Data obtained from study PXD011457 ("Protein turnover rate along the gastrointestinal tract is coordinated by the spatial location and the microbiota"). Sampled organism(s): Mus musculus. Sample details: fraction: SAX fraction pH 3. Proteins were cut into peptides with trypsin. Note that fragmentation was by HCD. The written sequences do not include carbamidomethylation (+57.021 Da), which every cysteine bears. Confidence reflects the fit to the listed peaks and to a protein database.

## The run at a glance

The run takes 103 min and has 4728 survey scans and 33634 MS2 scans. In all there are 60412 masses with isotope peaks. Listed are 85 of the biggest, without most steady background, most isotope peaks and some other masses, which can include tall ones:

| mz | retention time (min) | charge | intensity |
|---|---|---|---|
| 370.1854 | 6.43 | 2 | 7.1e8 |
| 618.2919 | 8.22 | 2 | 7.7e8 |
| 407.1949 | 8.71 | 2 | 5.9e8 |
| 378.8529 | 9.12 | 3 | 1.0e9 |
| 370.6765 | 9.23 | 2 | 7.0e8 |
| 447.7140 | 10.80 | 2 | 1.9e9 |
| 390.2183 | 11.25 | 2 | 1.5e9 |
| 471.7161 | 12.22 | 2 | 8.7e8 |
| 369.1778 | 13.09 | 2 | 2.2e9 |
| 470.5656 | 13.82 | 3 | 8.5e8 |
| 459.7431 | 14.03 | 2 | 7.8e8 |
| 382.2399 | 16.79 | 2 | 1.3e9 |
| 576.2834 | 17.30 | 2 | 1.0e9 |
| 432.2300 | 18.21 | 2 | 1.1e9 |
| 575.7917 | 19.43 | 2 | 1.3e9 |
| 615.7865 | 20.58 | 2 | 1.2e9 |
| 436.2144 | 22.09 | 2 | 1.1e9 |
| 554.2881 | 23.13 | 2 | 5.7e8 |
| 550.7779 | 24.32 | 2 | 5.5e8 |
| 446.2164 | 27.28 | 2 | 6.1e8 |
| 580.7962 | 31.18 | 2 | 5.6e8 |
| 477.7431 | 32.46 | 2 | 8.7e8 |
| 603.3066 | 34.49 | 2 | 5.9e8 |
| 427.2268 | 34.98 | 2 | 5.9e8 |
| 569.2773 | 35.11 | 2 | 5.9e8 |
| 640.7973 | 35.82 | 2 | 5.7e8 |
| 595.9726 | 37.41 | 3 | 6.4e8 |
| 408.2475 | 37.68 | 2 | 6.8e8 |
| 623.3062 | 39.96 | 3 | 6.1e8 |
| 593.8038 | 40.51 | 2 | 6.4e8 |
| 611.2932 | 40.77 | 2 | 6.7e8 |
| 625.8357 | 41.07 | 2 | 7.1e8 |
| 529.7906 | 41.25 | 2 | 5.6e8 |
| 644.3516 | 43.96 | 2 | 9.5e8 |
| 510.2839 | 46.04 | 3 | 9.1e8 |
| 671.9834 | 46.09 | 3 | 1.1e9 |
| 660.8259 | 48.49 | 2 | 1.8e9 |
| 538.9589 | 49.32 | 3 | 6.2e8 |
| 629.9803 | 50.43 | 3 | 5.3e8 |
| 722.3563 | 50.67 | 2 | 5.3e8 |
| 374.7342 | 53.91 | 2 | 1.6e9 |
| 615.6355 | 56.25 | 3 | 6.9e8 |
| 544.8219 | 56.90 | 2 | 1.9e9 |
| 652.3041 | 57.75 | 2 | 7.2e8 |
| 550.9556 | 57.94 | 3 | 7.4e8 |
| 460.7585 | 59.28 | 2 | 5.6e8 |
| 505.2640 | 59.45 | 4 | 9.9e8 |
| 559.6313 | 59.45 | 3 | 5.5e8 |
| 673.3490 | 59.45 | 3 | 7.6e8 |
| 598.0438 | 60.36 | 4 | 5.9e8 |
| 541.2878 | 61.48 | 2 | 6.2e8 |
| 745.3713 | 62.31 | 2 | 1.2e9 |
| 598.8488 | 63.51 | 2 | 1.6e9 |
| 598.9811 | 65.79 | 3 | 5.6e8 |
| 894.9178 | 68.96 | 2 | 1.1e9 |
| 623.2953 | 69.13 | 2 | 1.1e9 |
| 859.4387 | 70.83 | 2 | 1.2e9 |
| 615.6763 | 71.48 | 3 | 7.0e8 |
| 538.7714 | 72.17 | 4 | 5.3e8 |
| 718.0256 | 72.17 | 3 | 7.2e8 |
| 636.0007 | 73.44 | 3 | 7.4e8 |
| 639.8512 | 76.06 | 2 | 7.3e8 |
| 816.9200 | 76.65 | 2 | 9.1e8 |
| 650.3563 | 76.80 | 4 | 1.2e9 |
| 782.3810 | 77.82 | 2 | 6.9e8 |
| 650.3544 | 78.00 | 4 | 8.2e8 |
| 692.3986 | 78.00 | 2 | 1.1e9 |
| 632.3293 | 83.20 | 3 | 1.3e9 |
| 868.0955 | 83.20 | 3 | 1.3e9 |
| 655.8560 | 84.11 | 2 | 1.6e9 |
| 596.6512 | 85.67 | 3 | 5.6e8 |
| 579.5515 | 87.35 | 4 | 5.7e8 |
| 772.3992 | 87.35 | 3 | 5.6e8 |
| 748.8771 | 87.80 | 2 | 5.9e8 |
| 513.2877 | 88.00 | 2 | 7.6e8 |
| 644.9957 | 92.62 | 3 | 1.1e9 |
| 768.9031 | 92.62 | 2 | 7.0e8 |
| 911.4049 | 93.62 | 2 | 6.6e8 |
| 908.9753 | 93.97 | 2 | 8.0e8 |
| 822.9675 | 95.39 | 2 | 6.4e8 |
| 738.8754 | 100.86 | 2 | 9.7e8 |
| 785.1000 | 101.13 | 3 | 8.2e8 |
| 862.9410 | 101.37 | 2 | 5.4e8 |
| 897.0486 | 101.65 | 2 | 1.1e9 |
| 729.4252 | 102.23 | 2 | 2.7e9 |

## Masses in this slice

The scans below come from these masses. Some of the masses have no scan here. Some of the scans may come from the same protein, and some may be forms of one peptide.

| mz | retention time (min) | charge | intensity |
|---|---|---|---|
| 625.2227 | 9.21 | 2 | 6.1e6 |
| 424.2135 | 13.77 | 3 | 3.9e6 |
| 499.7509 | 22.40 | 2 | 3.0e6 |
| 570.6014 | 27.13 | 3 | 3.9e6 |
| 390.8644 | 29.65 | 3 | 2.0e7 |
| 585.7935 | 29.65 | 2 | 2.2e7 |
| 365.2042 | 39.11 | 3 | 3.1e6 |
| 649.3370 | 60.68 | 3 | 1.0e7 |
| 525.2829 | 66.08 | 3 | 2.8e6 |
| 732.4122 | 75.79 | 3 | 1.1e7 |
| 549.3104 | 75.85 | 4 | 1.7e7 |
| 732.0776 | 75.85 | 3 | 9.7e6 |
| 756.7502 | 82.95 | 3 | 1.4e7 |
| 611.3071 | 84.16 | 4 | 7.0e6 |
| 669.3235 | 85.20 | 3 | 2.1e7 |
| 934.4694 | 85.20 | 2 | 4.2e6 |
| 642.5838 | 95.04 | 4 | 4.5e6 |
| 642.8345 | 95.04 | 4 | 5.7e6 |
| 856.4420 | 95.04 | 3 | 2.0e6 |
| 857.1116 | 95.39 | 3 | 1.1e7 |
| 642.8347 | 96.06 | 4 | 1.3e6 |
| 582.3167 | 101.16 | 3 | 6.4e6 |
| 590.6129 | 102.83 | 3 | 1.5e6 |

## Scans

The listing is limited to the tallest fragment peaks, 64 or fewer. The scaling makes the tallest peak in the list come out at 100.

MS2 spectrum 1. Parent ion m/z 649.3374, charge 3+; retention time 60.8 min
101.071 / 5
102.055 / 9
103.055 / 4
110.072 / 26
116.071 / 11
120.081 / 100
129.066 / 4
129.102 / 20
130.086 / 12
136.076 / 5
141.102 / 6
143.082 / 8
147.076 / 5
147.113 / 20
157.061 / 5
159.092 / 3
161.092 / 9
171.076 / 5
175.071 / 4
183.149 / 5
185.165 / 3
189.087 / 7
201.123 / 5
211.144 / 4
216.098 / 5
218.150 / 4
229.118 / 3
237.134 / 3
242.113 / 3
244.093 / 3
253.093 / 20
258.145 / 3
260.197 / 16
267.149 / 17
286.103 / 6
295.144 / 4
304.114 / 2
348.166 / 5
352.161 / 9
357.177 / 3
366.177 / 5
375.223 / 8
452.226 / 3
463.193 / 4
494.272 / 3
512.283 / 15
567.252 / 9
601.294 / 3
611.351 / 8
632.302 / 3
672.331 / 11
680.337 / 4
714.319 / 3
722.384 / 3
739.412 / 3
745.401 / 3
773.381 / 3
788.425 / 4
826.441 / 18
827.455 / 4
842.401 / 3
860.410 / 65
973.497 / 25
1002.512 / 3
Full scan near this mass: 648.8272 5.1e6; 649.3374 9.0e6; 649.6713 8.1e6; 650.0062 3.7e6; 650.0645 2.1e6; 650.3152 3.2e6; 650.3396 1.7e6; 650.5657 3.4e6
Labelled peaks:
y1: 147.11
y2: 260.20
y3: 375.22
y4: 512.28
y5: 611.35
y6: 739.41
y7: 826.44
b2: 189.09
b6: 632.30
b8: 860.41
b9: 973.50
y1-18: 129.10
y1-17: 130.09
y4-18: 494.27
y6-17: 722.38
b2-18: 171.08
b3-18: 242.11
b8-18: 842.40
a2: 161.09
internal DL-28: 201.12
internal SQ: 216.10
internal DL: 229.12
internal VH: 237.13
internal HD: 253.09
internal VHD: 352.16
internal HDL: 366.18
internal SQVH: 452.23
immonium Q: 101.07
immonium H: 110.07
immonium F: 120.08
Leading candidate: STATRDLDLFSQVHDLK 0.99
Source protein: Thyroid hormone receptor interactor 11 (Trip11, E9Q512)

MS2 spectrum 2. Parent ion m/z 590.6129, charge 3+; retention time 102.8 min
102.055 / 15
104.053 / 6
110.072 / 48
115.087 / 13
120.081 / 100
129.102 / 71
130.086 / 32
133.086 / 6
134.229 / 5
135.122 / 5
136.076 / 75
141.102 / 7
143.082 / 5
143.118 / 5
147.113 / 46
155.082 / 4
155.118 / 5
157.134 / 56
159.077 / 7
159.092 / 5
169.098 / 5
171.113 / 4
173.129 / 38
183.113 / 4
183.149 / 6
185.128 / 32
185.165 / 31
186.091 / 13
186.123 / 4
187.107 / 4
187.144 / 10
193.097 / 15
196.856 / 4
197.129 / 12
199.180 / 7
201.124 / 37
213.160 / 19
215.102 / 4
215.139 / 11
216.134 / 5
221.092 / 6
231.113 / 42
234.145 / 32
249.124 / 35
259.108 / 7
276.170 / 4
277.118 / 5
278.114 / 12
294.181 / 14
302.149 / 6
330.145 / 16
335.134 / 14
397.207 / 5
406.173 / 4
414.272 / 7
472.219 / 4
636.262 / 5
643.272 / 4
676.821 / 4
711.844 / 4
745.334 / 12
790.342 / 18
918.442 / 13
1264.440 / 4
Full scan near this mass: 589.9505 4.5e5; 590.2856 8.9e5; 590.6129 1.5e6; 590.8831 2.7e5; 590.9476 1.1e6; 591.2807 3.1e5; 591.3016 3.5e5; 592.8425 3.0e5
Labelled peaks:
y1: 147.11
y2: 234.15
y3: 397.21
y5: 643.27
y6: 790.34
y7: 918.44
y12(2+): 711.84
b2: 277.12
y1-18: 129.10
y1-17: 130.09
y2-18: 216.13
b2-18: 259.11
b3-18: 330.15
a1: 102.06
a2: 249.12
internal GYN: 335.13
internal AGYN: 406.17
immonium M: 104.05
immonium F: 120.08
immonium Y: 136.08
Leading candidate: EFAAGYNVKFDMYSK 0.99
Source protein: Phospholipid hydroperoxide glutathione peroxidase GPX4 (Gpx4, O70325)

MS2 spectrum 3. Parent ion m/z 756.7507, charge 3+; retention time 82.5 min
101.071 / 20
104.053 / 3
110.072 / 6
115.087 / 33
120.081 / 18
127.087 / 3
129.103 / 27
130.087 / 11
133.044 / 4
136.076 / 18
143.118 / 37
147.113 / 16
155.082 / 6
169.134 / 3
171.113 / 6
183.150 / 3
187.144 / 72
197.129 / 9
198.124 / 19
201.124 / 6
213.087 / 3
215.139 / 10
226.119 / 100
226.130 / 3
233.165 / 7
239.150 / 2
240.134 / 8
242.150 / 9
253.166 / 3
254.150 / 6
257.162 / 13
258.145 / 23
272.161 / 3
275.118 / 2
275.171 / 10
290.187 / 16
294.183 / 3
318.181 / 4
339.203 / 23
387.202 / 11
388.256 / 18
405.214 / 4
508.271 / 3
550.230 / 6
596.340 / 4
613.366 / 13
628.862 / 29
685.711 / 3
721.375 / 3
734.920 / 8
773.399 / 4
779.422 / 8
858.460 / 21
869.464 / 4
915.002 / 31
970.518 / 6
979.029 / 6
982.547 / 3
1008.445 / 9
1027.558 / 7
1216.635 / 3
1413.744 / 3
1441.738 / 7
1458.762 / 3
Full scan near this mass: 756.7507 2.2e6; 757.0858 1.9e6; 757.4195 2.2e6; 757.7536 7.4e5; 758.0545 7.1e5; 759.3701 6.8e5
Labelled peaks:
y1: 147.11
y2: 275.17
y3: 388.26
y5: 613.37
y6: 773.40
y6(2+): 387.20
y10(2+): 628.86
y12: 1458.76
y13(2+): 779.42
y15(2+): 858.46
y16(2+): 915.00
y17(2+): 979.03
y18(2+): 1027.56
b2: 215.14
y1-18: 129.10
y1-17: 130.09
y2-18: 257.16
y2-17: 258.15
y5-17: 596.34
y12-17: 1441.74
y12-17(2+): 721.38
b2-18: 197.13
b3-18: 294.18
a2: 187.14
internal AV-28: 143.12
internal AV: 171.11
internal PQ-28: 198.12
internal LS: 201.12
internal PQ: 226.12
internal QL: 242.15
internal LSA-18: 254.15
internal LSA: 272.16
internal LPQ: 339.20
immonium Q: 101.07
immonium C(cam): 133.04
Leading candidate: TLPQLSAVSDIRTICPQLQK 0.99
Source protein: D-glutamate cyclase, mitochondrial (Dglucy, Q8BH86)

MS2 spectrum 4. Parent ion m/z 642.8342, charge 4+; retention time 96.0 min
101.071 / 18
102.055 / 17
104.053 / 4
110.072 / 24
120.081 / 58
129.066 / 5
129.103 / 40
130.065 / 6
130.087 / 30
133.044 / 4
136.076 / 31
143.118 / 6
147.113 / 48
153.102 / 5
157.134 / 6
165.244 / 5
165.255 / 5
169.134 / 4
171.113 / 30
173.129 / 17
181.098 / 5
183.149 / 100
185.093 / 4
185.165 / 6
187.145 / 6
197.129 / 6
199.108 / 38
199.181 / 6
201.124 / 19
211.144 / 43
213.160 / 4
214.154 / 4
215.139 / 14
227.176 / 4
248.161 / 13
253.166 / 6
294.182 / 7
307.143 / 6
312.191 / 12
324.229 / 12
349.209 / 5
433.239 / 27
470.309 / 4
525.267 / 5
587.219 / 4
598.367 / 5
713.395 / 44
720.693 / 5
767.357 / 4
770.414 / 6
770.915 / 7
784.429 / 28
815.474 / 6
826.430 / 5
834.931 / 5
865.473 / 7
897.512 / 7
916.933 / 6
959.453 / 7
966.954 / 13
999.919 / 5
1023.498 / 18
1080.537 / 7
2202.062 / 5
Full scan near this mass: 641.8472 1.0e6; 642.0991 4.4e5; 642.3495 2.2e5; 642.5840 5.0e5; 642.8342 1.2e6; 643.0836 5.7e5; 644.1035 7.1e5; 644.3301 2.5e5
Labelled peaks:
y1: 147.11
y2: 307.14
y7: 865.47
y7(2+): 433.24
y16(2+): 966.95
y17(2+): 1023.50
b2: 199.11
b3: 312.19
y1-18: 129.10
y1-17: 130.09
b2-18: 181.10
b3-18: 294.18
a2: 171.11
internal IPI: 324.23
immonium Q: 101.07
immonium E: 102.06
immonium M: 104.05
immonium F: 120.08
immonium C(cam): 133.04
immonium Y: 136.08
Leading candidate: TPIPILTYQGRSMEDARAFLCK as its M+1 isotope 0.90
Source protein: D-glutamate cyclase, mitochondrial (Dglucy, Q8BH86)

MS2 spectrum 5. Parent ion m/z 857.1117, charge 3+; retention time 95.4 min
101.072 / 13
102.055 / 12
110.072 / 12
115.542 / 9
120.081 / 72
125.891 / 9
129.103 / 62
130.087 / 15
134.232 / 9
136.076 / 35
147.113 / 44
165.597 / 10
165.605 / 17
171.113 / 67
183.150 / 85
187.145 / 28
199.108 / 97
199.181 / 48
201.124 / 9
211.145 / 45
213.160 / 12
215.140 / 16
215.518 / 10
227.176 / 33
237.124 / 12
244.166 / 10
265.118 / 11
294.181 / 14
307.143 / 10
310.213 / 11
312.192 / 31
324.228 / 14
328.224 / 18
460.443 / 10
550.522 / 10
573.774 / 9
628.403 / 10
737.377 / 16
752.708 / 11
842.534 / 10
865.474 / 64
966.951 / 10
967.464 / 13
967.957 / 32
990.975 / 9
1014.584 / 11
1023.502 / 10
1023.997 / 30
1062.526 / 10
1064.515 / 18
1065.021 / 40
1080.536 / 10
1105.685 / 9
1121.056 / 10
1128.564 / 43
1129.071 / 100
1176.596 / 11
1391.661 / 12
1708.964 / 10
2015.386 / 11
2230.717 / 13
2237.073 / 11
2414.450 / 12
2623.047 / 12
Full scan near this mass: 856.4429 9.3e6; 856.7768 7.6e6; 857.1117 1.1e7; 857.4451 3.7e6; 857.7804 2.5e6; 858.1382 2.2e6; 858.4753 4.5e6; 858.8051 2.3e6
Labelled peaks:
y1: 147.11
y2: 307.14
y7: 865.47
y16(2+): 966.95
y17(2+): 1023.50
y19(2+): 1128.56
b2: 199.11
b3: 312.19
y1-18: 129.10
y1-17: 130.09
y20-17(2+): 1176.60
b3-18: 294.18
a2: 171.11
internal ILT-18: 310.21
internal IPI: 324.23
internal ILT: 328.22
immonium Q: 101.07
immonium E: 102.06
immonium F: 120.08
immonium Y: 136.08
y17(2+) M+1: 1024.00
y19(2+) M+1: 1129.07
Leading candidate: TPIPILTYQGRSMEDARAFLCK as its M+2 isotope 0.90
Source protein: D-glutamate cyclase, mitochondrial (Dglucy, Q8BH86)

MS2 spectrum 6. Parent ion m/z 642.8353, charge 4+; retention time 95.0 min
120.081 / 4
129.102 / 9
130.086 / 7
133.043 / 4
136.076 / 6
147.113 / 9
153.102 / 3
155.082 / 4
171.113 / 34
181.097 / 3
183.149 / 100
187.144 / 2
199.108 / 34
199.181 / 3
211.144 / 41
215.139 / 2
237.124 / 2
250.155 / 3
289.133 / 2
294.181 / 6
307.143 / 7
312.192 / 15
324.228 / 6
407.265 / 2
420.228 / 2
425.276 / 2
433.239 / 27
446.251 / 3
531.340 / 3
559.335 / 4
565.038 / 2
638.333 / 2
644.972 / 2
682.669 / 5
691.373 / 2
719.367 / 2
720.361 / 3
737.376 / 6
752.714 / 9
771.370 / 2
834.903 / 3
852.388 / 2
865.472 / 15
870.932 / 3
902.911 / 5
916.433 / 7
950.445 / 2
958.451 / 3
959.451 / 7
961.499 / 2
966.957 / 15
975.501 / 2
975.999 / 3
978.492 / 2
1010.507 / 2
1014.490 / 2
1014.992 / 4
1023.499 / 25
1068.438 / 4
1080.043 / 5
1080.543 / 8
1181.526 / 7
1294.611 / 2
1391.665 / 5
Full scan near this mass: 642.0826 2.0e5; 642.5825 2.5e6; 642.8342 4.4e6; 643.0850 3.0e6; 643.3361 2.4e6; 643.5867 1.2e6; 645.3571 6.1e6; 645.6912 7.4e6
Labelled peaks:
y1: 147.11
y2: 307.14
y3: 420.23
y5: 638.33
y7: 865.47
y7(2+): 433.24
y14(2+): 834.90
y15(2+): 916.43
y16(2+): 966.96
y16(3+): 644.97
y17(2+): 1023.50
y17(3+): 682.67
y18(2+): 1080.04
y18(3+): 720.36
y19(3+): 752.71
b2: 199.11
b3: 312.19
y1-18: 129.10
y1-17: 130.09
y2-18: 289.13
y16-17(2+): 958.45
y17-18(2+): 1014.49
y17-17(2+): 1014.99
b2-18: 181.10
b3-18: 294.18
a2: 171.11
internal PI-28: 183.15
internal LT-28: 187.14
internal PI: 211.14
internal LT: 215.14
internal IPI: 324.23
internal PILT: 425.28
internal ARAF: 446.25
immonium F: 120.08
immonium C(cam): 133.04
immonium Y: 136.08
y18(2+) M+1: 1080.54
Leading candidate: TPIPILTYQGRSMEDARAFLCK as its M+1 isotope 0.99
Source protein: D-glutamate cyclase, mitochondrial (Dglucy, Q8BH86)

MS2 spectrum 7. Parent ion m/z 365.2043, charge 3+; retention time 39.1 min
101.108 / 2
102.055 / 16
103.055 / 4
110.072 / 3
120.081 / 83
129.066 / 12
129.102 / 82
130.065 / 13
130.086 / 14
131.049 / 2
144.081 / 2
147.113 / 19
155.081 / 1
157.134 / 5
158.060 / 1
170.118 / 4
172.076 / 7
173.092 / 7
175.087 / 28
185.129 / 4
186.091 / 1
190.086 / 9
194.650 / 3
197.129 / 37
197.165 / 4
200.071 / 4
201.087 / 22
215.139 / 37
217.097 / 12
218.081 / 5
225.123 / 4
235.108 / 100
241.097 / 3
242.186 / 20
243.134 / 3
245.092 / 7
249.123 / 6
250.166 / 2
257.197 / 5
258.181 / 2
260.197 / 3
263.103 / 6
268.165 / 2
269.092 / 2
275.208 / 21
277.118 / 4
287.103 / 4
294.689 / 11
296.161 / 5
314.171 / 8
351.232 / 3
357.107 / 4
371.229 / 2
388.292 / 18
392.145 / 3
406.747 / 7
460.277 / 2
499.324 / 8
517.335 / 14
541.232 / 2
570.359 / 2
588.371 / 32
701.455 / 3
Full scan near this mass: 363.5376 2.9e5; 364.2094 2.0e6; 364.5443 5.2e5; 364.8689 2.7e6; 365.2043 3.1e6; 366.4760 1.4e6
Labelled peaks:
y1: 147.11
y2: 275.21
y3: 388.29
y3(2+): 194.65
y4: 517.34
y5: 588.37
y5(2+): 294.69
y6: 701.46
y6(2+): 351.23
b2: 263.10
b3: 392.15
y1-18: 129.10
y1-17: 130.09
y2-18: 257.20
y2-17: 258.18
y4-18: 499.32
y4-18(2+): 250.17
y5-18: 570.36
y7-18(2+): 406.75
b2-18: 245.09
a2: 235.11
internal IA-28: 157.13
internal AE-28: 173.09
internal IA: 185.13
internal AE: 201.09
internal EI-28: 215.14
internal EI-18: 225.12
internal LK: 242.19
internal EI: 243.13
internal FE-28: 249.12
internal FE: 277.12
internal EIA-18: 296.16
internal EIA: 314.17
internal ELK: 371.23
immonium K: 101.11
immonium E: 102.06
immonium F: 120.08
Leading candidate: DFEIAELKK as its M+1 isotope 0.99
Source protein: Thyroid hormone receptor interactor 11 (Trip11, E9Q512)

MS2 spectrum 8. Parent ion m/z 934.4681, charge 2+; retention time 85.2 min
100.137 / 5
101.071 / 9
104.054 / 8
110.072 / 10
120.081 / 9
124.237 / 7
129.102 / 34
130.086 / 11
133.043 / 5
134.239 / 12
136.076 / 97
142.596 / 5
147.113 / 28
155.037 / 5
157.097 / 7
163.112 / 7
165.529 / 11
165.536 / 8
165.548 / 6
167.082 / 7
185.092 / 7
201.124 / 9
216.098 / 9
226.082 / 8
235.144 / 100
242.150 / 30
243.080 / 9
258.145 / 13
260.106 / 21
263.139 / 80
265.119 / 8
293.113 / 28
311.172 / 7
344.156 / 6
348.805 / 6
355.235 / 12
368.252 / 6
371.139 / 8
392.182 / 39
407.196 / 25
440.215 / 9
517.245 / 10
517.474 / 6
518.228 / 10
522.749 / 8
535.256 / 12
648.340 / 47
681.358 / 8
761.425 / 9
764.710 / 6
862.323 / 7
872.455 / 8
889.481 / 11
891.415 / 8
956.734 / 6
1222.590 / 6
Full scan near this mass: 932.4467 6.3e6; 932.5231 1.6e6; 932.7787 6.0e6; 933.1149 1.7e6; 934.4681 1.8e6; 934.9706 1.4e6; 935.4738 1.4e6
Labelled peaks:
y1: 147.11
y3: 407.20
y4: 535.26
y5: 648.34
y6: 761.43
y7: 889.48
b2: 263.14
b3: 392.18
y1-18: 129.10
y1-17: 130.09
y2-18: 258.15
y4-18: 517.25
y4-17: 518.23
y7-17: 872.46
a2: 235.14
internal NT: 216.10
internal IQ: 242.15
internal MQ: 260.11
internal YE-28: 265.12
internal YE: 293.11
internal QNT: 344.16
internal IQI: 355.24
immonium Q: 101.07
immonium M: 104.05
immonium Y: 136.08
Leading candidate: VYEMQNTIQILQMEK 0.99
Source protein: Thyroid hormone receptor interactor 11 (Trip11, E9Q512)

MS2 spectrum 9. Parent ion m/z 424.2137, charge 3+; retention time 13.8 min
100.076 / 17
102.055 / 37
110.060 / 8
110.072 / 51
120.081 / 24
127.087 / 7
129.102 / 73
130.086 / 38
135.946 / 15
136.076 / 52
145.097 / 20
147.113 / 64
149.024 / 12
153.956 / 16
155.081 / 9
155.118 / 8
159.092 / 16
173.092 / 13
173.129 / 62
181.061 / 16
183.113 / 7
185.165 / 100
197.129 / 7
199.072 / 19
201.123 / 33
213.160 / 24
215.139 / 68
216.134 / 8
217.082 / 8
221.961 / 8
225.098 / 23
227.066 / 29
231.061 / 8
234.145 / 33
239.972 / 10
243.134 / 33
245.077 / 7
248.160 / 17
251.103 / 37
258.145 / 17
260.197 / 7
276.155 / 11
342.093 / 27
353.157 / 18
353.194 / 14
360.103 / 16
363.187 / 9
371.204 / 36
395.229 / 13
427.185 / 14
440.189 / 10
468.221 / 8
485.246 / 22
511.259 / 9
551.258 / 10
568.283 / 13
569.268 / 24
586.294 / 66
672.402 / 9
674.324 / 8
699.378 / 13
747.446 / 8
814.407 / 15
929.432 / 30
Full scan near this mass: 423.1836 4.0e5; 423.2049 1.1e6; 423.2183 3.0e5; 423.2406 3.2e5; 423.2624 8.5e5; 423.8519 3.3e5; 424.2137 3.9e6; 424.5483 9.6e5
Labelled peaks:
y1: 147.11
y2: 234.15
y3: 371.20
y4: 485.25
y5: 586.29
y6: 699.38
y7: 814.41
y8: 929.43
b2: 213.16
y1-18: 129.10
y1-17: 130.09
y2-18: 216.13
y3-18: 353.19
y4-17: 468.22
y5-18: 568.28
y5-17: 569.27
a2: 185.17
internal EDD-18: 342.09
internal TNH: 353.16
internal EDD: 360.10
internal TNHS: 440.19
immonium E: 102.06
immonium H: 110.07
Leading candidate: VLEDDITNHSK 0.99
Source protein: Dystonin (Dst, S4R1P5)

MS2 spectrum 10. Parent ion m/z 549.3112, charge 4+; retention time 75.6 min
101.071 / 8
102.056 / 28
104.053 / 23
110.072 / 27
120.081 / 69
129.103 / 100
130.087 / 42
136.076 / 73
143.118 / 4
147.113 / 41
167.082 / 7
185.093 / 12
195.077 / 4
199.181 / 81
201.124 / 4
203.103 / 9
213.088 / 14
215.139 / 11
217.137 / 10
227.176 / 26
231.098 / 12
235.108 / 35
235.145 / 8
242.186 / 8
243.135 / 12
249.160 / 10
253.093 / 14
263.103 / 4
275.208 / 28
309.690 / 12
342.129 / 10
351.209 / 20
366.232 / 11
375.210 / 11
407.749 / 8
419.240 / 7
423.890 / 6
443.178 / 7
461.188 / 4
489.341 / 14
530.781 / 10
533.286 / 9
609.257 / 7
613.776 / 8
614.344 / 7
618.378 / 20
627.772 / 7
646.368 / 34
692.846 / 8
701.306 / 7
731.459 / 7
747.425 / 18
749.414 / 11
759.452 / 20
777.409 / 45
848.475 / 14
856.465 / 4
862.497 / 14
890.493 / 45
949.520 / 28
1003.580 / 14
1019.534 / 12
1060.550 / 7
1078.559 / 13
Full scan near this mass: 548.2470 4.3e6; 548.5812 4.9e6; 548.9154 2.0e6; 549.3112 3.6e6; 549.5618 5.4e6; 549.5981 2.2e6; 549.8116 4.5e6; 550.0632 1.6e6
Labelled peaks:
y1: 147.11
y2: 275.21
y4: 489.34
y5: 618.38
y6: 747.43
y7: 848.48
y8: 949.52
y9: 1078.56
b2: 227.18
b6: 759.45
b8: 1003.58
y1-18: 129.10
y1-17: 130.09
y9-18: 1060.55
y9-18(2+): 530.78
b10-18(2+): 614.34
a2: 199.18
a6: 731.46
internal TT-18: 185.09
internal TT: 203.10
internal ET-18: 213.09
internal TI: 215.14
internal ET: 231.10
internal IK: 242.19
internal IE: 243.14
internal YVR: 419.24
internal ETTE: 461.19
internal YVRN: 533.29
immonium E: 102.06
immonium M: 104.05
immonium Y: 136.08
Leading candidate: ILYVRNLMIETTEETIKK 0.98
Source protein: RNA-binding protein 47 (Rbm47, Q91WT8)

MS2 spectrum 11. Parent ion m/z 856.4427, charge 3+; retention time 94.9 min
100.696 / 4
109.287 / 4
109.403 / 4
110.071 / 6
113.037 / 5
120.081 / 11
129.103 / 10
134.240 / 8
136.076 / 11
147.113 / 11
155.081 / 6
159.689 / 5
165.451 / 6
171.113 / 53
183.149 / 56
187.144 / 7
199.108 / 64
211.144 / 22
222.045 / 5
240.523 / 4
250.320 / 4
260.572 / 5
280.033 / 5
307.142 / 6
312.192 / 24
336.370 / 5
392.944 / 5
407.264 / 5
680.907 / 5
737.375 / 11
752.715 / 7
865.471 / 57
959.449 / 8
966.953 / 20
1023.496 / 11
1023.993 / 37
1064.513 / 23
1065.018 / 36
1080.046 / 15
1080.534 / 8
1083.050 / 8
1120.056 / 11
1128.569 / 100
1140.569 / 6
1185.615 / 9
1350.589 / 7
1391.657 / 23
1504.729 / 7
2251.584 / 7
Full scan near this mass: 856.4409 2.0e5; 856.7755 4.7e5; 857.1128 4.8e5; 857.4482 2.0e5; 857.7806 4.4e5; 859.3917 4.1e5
Labelled peaks:
y1: 147.11
y2: 307.14
y7: 865.47
y16(2+): 966.95
y17(2+): 1023.50
y18(2+): 1080.05
y19(2+): 1128.57
y19(3+): 752.72
b2: 199.11
b3: 312.19
y1-18: 129.10
y19-17(2+): 1120.06
a2: 171.11
internal PI-28: 183.15
internal PI: 211.14
immonium F: 120.08
immonium Y: 136.08
Leading candidate: TPIPILTYQGRSMEDARAFLCK 0.90
Source protein: D-glutamate cyclase, mitochondrial (Dglucy, Q8BH86)

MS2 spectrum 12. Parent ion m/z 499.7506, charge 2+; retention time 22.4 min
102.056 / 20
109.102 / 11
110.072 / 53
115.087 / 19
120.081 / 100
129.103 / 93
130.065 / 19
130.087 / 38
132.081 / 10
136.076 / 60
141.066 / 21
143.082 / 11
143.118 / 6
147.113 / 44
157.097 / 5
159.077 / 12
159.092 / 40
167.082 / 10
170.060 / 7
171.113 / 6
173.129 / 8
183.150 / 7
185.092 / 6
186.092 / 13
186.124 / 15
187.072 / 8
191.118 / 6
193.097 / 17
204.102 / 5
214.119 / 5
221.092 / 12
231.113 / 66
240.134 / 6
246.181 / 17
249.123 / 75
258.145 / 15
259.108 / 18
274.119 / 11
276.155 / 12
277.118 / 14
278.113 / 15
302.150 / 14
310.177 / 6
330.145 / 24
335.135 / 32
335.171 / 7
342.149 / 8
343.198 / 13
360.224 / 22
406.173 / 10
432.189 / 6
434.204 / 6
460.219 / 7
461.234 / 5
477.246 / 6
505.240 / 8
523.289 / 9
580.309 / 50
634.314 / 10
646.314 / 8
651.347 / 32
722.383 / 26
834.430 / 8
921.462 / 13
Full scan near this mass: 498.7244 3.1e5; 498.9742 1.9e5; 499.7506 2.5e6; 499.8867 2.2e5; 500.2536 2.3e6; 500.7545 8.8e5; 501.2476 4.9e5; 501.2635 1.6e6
Labelled peaks:
y1: 147.11
y2: 246.18
y3: 360.22
y4: 523.29
y5: 580.31
y6: 651.35
y7: 722.38
b2: 277.12
y1-18: 129.10
y1-17: 130.09
y3-17: 343.20
y6-17: 634.31
b2-18: 259.11
b3-18: 330.15
a1: 102.06
a2: 249.12
internal AA-28: 115.09
internal AA: 143.08
internal NV-28: 186.12
internal GY-28: 193.10
internal NV: 214.12
internal GY: 221.09
internal YN: 278.11
internal GYN: 335.14
internal AGYN: 406.17
internal GYNV: 434.20
immonium F: 120.08
immonium Y: 136.08
Leading candidate: EFAAGYNVK 0.99
Source protein: Phospholipid hydroperoxide glutathione peroxidase GPX4 (Gpx4, O70325)

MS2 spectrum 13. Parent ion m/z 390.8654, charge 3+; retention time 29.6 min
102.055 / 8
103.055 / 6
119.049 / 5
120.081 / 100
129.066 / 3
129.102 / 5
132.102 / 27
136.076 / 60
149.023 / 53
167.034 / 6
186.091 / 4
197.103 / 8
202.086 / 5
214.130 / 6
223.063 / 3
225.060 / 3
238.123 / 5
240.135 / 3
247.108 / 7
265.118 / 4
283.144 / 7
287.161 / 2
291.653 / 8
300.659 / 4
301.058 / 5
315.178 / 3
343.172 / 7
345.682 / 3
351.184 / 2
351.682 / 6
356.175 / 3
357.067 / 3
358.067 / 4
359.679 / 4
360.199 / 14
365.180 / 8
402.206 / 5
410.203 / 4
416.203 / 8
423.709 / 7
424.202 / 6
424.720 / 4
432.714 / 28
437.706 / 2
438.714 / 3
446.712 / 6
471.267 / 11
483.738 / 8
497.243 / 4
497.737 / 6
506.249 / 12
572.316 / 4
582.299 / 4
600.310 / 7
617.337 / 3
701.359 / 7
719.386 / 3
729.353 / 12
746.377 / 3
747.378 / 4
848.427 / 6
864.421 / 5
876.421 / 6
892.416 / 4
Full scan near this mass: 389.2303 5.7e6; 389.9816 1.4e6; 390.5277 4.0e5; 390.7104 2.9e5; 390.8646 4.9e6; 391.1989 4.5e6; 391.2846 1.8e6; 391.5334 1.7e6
Labelled peaks:
y1: 132.10
b2: 214.13
b3: 343.17
b4: 471.27
b5: 600.31
b5(2+): 300.66
b6: 729.35
b6(2+): 365.18
b7: 892.42
b7(2+): 446.71
b2-17: 197.10
b5-18: 582.30
b5-18(2+): 291.65
b6-18(2+): 356.18
b7-18(2+): 437.71
a3: 315.18
a5: 572.32
a6: 701.36
a7: 864.42
immonium E: 102.06
immonium F: 120.08
immonium Y: 136.08
Leading candidate: GREKEEYFI 0.99
Source protein: Small cell adhesion glycoprotein (Smagp, Q99KC7)

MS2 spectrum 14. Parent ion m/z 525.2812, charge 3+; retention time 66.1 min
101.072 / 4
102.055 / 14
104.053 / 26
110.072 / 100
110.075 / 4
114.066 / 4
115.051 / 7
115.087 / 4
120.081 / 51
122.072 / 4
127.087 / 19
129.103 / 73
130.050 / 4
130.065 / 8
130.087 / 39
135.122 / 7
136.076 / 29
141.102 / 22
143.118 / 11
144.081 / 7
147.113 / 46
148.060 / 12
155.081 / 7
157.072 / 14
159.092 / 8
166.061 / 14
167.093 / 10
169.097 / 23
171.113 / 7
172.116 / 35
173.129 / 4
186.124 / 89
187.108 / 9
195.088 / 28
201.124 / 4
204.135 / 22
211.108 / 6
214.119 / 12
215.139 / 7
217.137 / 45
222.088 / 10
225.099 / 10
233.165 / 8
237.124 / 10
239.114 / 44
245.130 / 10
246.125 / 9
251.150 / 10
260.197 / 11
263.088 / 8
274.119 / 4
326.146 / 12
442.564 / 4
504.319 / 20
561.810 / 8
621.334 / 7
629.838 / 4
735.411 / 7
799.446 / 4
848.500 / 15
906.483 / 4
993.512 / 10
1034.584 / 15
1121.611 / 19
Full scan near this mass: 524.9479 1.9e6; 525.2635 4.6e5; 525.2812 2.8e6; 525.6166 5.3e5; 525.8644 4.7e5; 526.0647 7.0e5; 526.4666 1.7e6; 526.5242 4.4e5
Labelled peaks:
y1: 147.11
y2: 204.14
y6: 735.41
y7: 848.50
y8: 1034.58
y9: 1121.61
y10(2+): 629.84
b2: 214.12
y1-18: 129.10
y1-17: 130.09
y2-17: 187.11
a2: 186.12
internal VT-28: 173.13
internal VT: 201.12
internal HS: 225.10
internal TH: 239.11
internal SW-28: 246.13
internal SW: 274.12
internal THS: 326.15
immonium E: 102.06
immonium H: 110.07
immonium F: 120.08
immonium W: 159.09
Leading candidate: NVTHSWIERVFGK as its M+1 isotope 0.99
Source protein: La-related protein 7 (Larp7, Q05CL8)

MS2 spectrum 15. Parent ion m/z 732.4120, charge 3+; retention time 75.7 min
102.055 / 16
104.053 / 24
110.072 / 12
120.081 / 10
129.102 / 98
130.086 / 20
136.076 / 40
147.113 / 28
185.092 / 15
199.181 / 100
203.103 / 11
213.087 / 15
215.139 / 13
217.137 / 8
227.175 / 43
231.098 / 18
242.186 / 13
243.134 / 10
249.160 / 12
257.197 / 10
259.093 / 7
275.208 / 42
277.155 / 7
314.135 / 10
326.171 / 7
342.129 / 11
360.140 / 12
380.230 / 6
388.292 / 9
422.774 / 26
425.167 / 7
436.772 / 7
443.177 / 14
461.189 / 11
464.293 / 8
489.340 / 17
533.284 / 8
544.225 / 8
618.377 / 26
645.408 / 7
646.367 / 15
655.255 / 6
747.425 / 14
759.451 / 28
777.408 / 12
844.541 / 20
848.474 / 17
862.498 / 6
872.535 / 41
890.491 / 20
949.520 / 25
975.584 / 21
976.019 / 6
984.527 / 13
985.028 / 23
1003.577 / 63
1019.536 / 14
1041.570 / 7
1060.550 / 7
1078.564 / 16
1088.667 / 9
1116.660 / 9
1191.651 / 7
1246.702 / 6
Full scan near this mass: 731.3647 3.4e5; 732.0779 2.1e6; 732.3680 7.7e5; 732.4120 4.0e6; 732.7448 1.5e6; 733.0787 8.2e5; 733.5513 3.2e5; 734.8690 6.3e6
Labelled peaks:
y1: 147.11
y2: 275.21
y3: 388.29
y4: 489.34
y5: 618.38
y6: 747.43
y7: 848.47
y8: 949.52
y9: 1078.56
y10: 1191.65
y16(2+): 984.53
b2: 227.18
b5: 645.41
b6: 759.45
b6(2+): 380.23
b7: 872.54
b7(2+): 436.77
b8: 1003.58
b9: 1116.66
y1-18: 129.10
y1-17: 130.09
y2-18: 257.20
y9-18: 1060.55
y16-17(2+): 976.02
a2: 199.18
a7: 844.54
a8: 975.58
a9: 1088.67
internal TT-18: 185.09
internal TT: 203.10
internal ET-18: 213.09
internal TI: 215.14
internal ET: 231.10
internal IK: 242.19
internal IE: 243.13
internal LY-28: 249.16
internal EE: 259.09
internal LY: 277.16
internal TEE-18: 342.13
internal TEE: 360.14
internal ETTE: 461.19
internal YVRN: 533.28
immonium E: 102.06
immonium M: 104.05
immonium Y: 136.08
y16(2+) M+1: 985.03
Leading candidate: ILYVRNLMIETTEETIKK as its M+1 isotope 0.99
Source protein: RNA-binding protein 47 (Rbm47, Q91WT8)

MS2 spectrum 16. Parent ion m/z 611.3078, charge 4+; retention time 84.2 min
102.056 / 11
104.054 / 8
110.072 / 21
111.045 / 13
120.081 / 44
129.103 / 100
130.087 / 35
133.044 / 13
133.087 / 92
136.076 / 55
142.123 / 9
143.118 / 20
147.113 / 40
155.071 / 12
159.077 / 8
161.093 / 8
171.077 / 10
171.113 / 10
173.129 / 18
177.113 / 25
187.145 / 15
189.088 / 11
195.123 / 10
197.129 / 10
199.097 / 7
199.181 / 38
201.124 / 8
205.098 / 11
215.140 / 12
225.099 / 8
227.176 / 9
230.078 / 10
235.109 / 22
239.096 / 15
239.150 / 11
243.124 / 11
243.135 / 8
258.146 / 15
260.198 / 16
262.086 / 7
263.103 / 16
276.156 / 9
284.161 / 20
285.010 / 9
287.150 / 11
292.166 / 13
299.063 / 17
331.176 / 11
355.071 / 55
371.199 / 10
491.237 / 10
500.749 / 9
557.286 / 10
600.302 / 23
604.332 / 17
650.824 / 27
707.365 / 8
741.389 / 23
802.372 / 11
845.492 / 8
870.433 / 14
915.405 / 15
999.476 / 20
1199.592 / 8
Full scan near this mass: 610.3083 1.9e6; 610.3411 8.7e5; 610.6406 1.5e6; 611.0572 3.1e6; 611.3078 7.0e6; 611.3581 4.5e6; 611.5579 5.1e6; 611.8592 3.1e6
Labelled peaks:
y1: 147.11
y2: 260.20
y5: 604.33
y6: 741.39
y6(2+): 371.20
y7: 870.43
y8: 999.48
y10: 1199.59
y10(2+): 600.30
y11(2+): 650.82
y12(2+): 707.37
b2: 292.17
b8: 915.41
y1-18: 129.10
y1-17: 130.09
y8-18(2+): 491.24
immonium E: 102.06
immonium H: 110.07
immonium F: 120.08
immonium C(cam): 133.04
immonium Y: 136.08
Leading candidate: YKFGTCTGILTSLEEHSEQLK as its M+1 isotope 0.99
Source protein: D-glutamate cyclase, mitochondrial (Dglucy, Q8BH86)

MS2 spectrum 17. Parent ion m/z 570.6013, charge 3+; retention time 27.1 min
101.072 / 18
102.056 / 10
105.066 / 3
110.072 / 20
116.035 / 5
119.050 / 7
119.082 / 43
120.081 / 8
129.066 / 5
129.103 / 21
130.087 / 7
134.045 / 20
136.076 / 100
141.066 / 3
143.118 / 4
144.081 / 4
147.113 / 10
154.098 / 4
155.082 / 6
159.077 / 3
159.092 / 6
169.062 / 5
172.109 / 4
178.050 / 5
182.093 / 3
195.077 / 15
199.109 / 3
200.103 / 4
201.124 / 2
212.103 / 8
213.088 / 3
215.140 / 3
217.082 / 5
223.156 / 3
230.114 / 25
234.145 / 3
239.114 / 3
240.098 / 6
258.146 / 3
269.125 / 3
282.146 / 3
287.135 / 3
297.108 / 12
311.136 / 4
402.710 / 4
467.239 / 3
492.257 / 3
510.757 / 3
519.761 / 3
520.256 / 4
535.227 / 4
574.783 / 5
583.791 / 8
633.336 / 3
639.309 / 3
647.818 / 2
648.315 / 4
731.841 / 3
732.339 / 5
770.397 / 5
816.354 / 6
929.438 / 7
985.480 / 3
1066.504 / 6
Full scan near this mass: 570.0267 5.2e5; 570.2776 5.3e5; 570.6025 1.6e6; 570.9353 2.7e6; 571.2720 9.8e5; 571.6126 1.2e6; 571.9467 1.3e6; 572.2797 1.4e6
Labelled peaks:
y1: 134.05
y2: 297.11
y6: 816.35
y7: 929.44
y8: 1066.50
b2: 230.11
y1-18: 116.04
y12-18(2+): 731.84
y12-17(2+): 732.34
b2-18: 212.10
b2-17: 213.09
internal AS-18: 141.07
internal AS: 159.08
internal QA-28: 172.11
internal QA: 200.10
internal SE: 217.08
internal QAS-18: 269.13
internal QAS: 287.14
internal RFSE: 520.26
immonium Q: 101.07
immonium E: 102.06
immonium H: 110.07
immonium F: 120.08
immonium Y: 136.08
Leading candidate: TQQASQHIRFSEYD 0.90
Source protein: La-related protein 7 (Larp7, Q05CL8)

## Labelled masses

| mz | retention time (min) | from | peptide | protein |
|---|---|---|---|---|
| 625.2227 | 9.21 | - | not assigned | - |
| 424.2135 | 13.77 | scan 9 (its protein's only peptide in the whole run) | VLEDDITNHSK | Dst (rests on one peptide) |
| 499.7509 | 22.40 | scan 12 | EFAAGYNVK | Gpx4 |
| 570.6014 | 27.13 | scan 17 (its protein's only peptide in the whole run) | TQQASQHIRFSEYD | Larp7 (rests on one peptide) |
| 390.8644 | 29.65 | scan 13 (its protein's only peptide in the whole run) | GREKEEYFI | Smagp (rests on one peptide) |
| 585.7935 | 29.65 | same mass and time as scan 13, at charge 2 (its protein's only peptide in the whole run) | GREKEEYFI | Smagp (rests on one peptide) |
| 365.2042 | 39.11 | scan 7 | DFEIAELKK as its M+1 isotope | Trip11 |
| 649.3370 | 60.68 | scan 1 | STATRDLDLFSQVHDLK | Trip11 |
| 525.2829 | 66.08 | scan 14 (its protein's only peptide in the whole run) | NVTHSWIERVFGK as its M+1 isotope | Larp7 (rests on one peptide) |
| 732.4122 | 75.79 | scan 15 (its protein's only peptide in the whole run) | ILYVRNLMIETTEETIKK as its M+1 isotope | Rbm47 (rests on one peptide) |
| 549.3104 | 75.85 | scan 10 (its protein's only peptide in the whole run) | ILYVRNLMIETTEETIKK | Rbm47 (rests on one peptide) |
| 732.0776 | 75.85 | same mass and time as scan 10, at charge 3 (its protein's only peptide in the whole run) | ILYVRNLMIETTEETIKK | Rbm47 (rests on one peptide) |
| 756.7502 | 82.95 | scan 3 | TLPQLSAVSDIRTICPQLQK | Dglucy |
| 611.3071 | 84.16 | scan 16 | YKFGTCTGILTSLEEHSEQLK as its M+1 isotope | Dglucy |
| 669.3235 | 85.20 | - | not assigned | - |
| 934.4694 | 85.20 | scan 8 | VYEMQNTIQILQMEK | Trip11 |
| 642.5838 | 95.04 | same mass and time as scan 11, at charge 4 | TPIPILTYQGRSMEDARAFLCK | Dglucy |
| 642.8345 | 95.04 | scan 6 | TPIPILTYQGRSMEDARAFLCK as its M+1 isotope | Dglucy |
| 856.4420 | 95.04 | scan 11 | TPIPILTYQGRSMEDARAFLCK | Dglucy |
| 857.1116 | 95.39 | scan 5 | TPIPILTYQGRSMEDARAFLCK as its M+2 isotope | Dglucy |
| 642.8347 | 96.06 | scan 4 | TPIPILTYQGRSMEDARAFLCK as its M+1 isotope | Dglucy |
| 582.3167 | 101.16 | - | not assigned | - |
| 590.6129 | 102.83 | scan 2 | EFAAGYNVKFDMYSK | Gpx4 |

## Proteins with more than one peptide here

- Scans 1, 7 and 8: 3 peptides of Thyroid hormone receptor interactor 11 (Trip11, E9Q512). These scans cover residues 287-301, 457-473 and 769-777 of its 1976 residues.
- Scans 2 and 12: 2 peptides of Phospholipid hydroperoxide glutathione peroxidase GPX4 (Gpx4, O70325). These scans cover residues 118-132 of its 197 residues.
- Scans 3, 4, 5, 6, 11 and 16: 3 peptides of D-glutamate cyclase, mitochondrial (Dglucy, Q8BH86). These scans cover residues 72-112 and 399-420 of its 617 residues.
- Scans 14 and 17: 2 peptides of La-related protein 7 (Larp7, Q05CL8). These scans cover residues 129-141 and 557-570 of its 570 residues.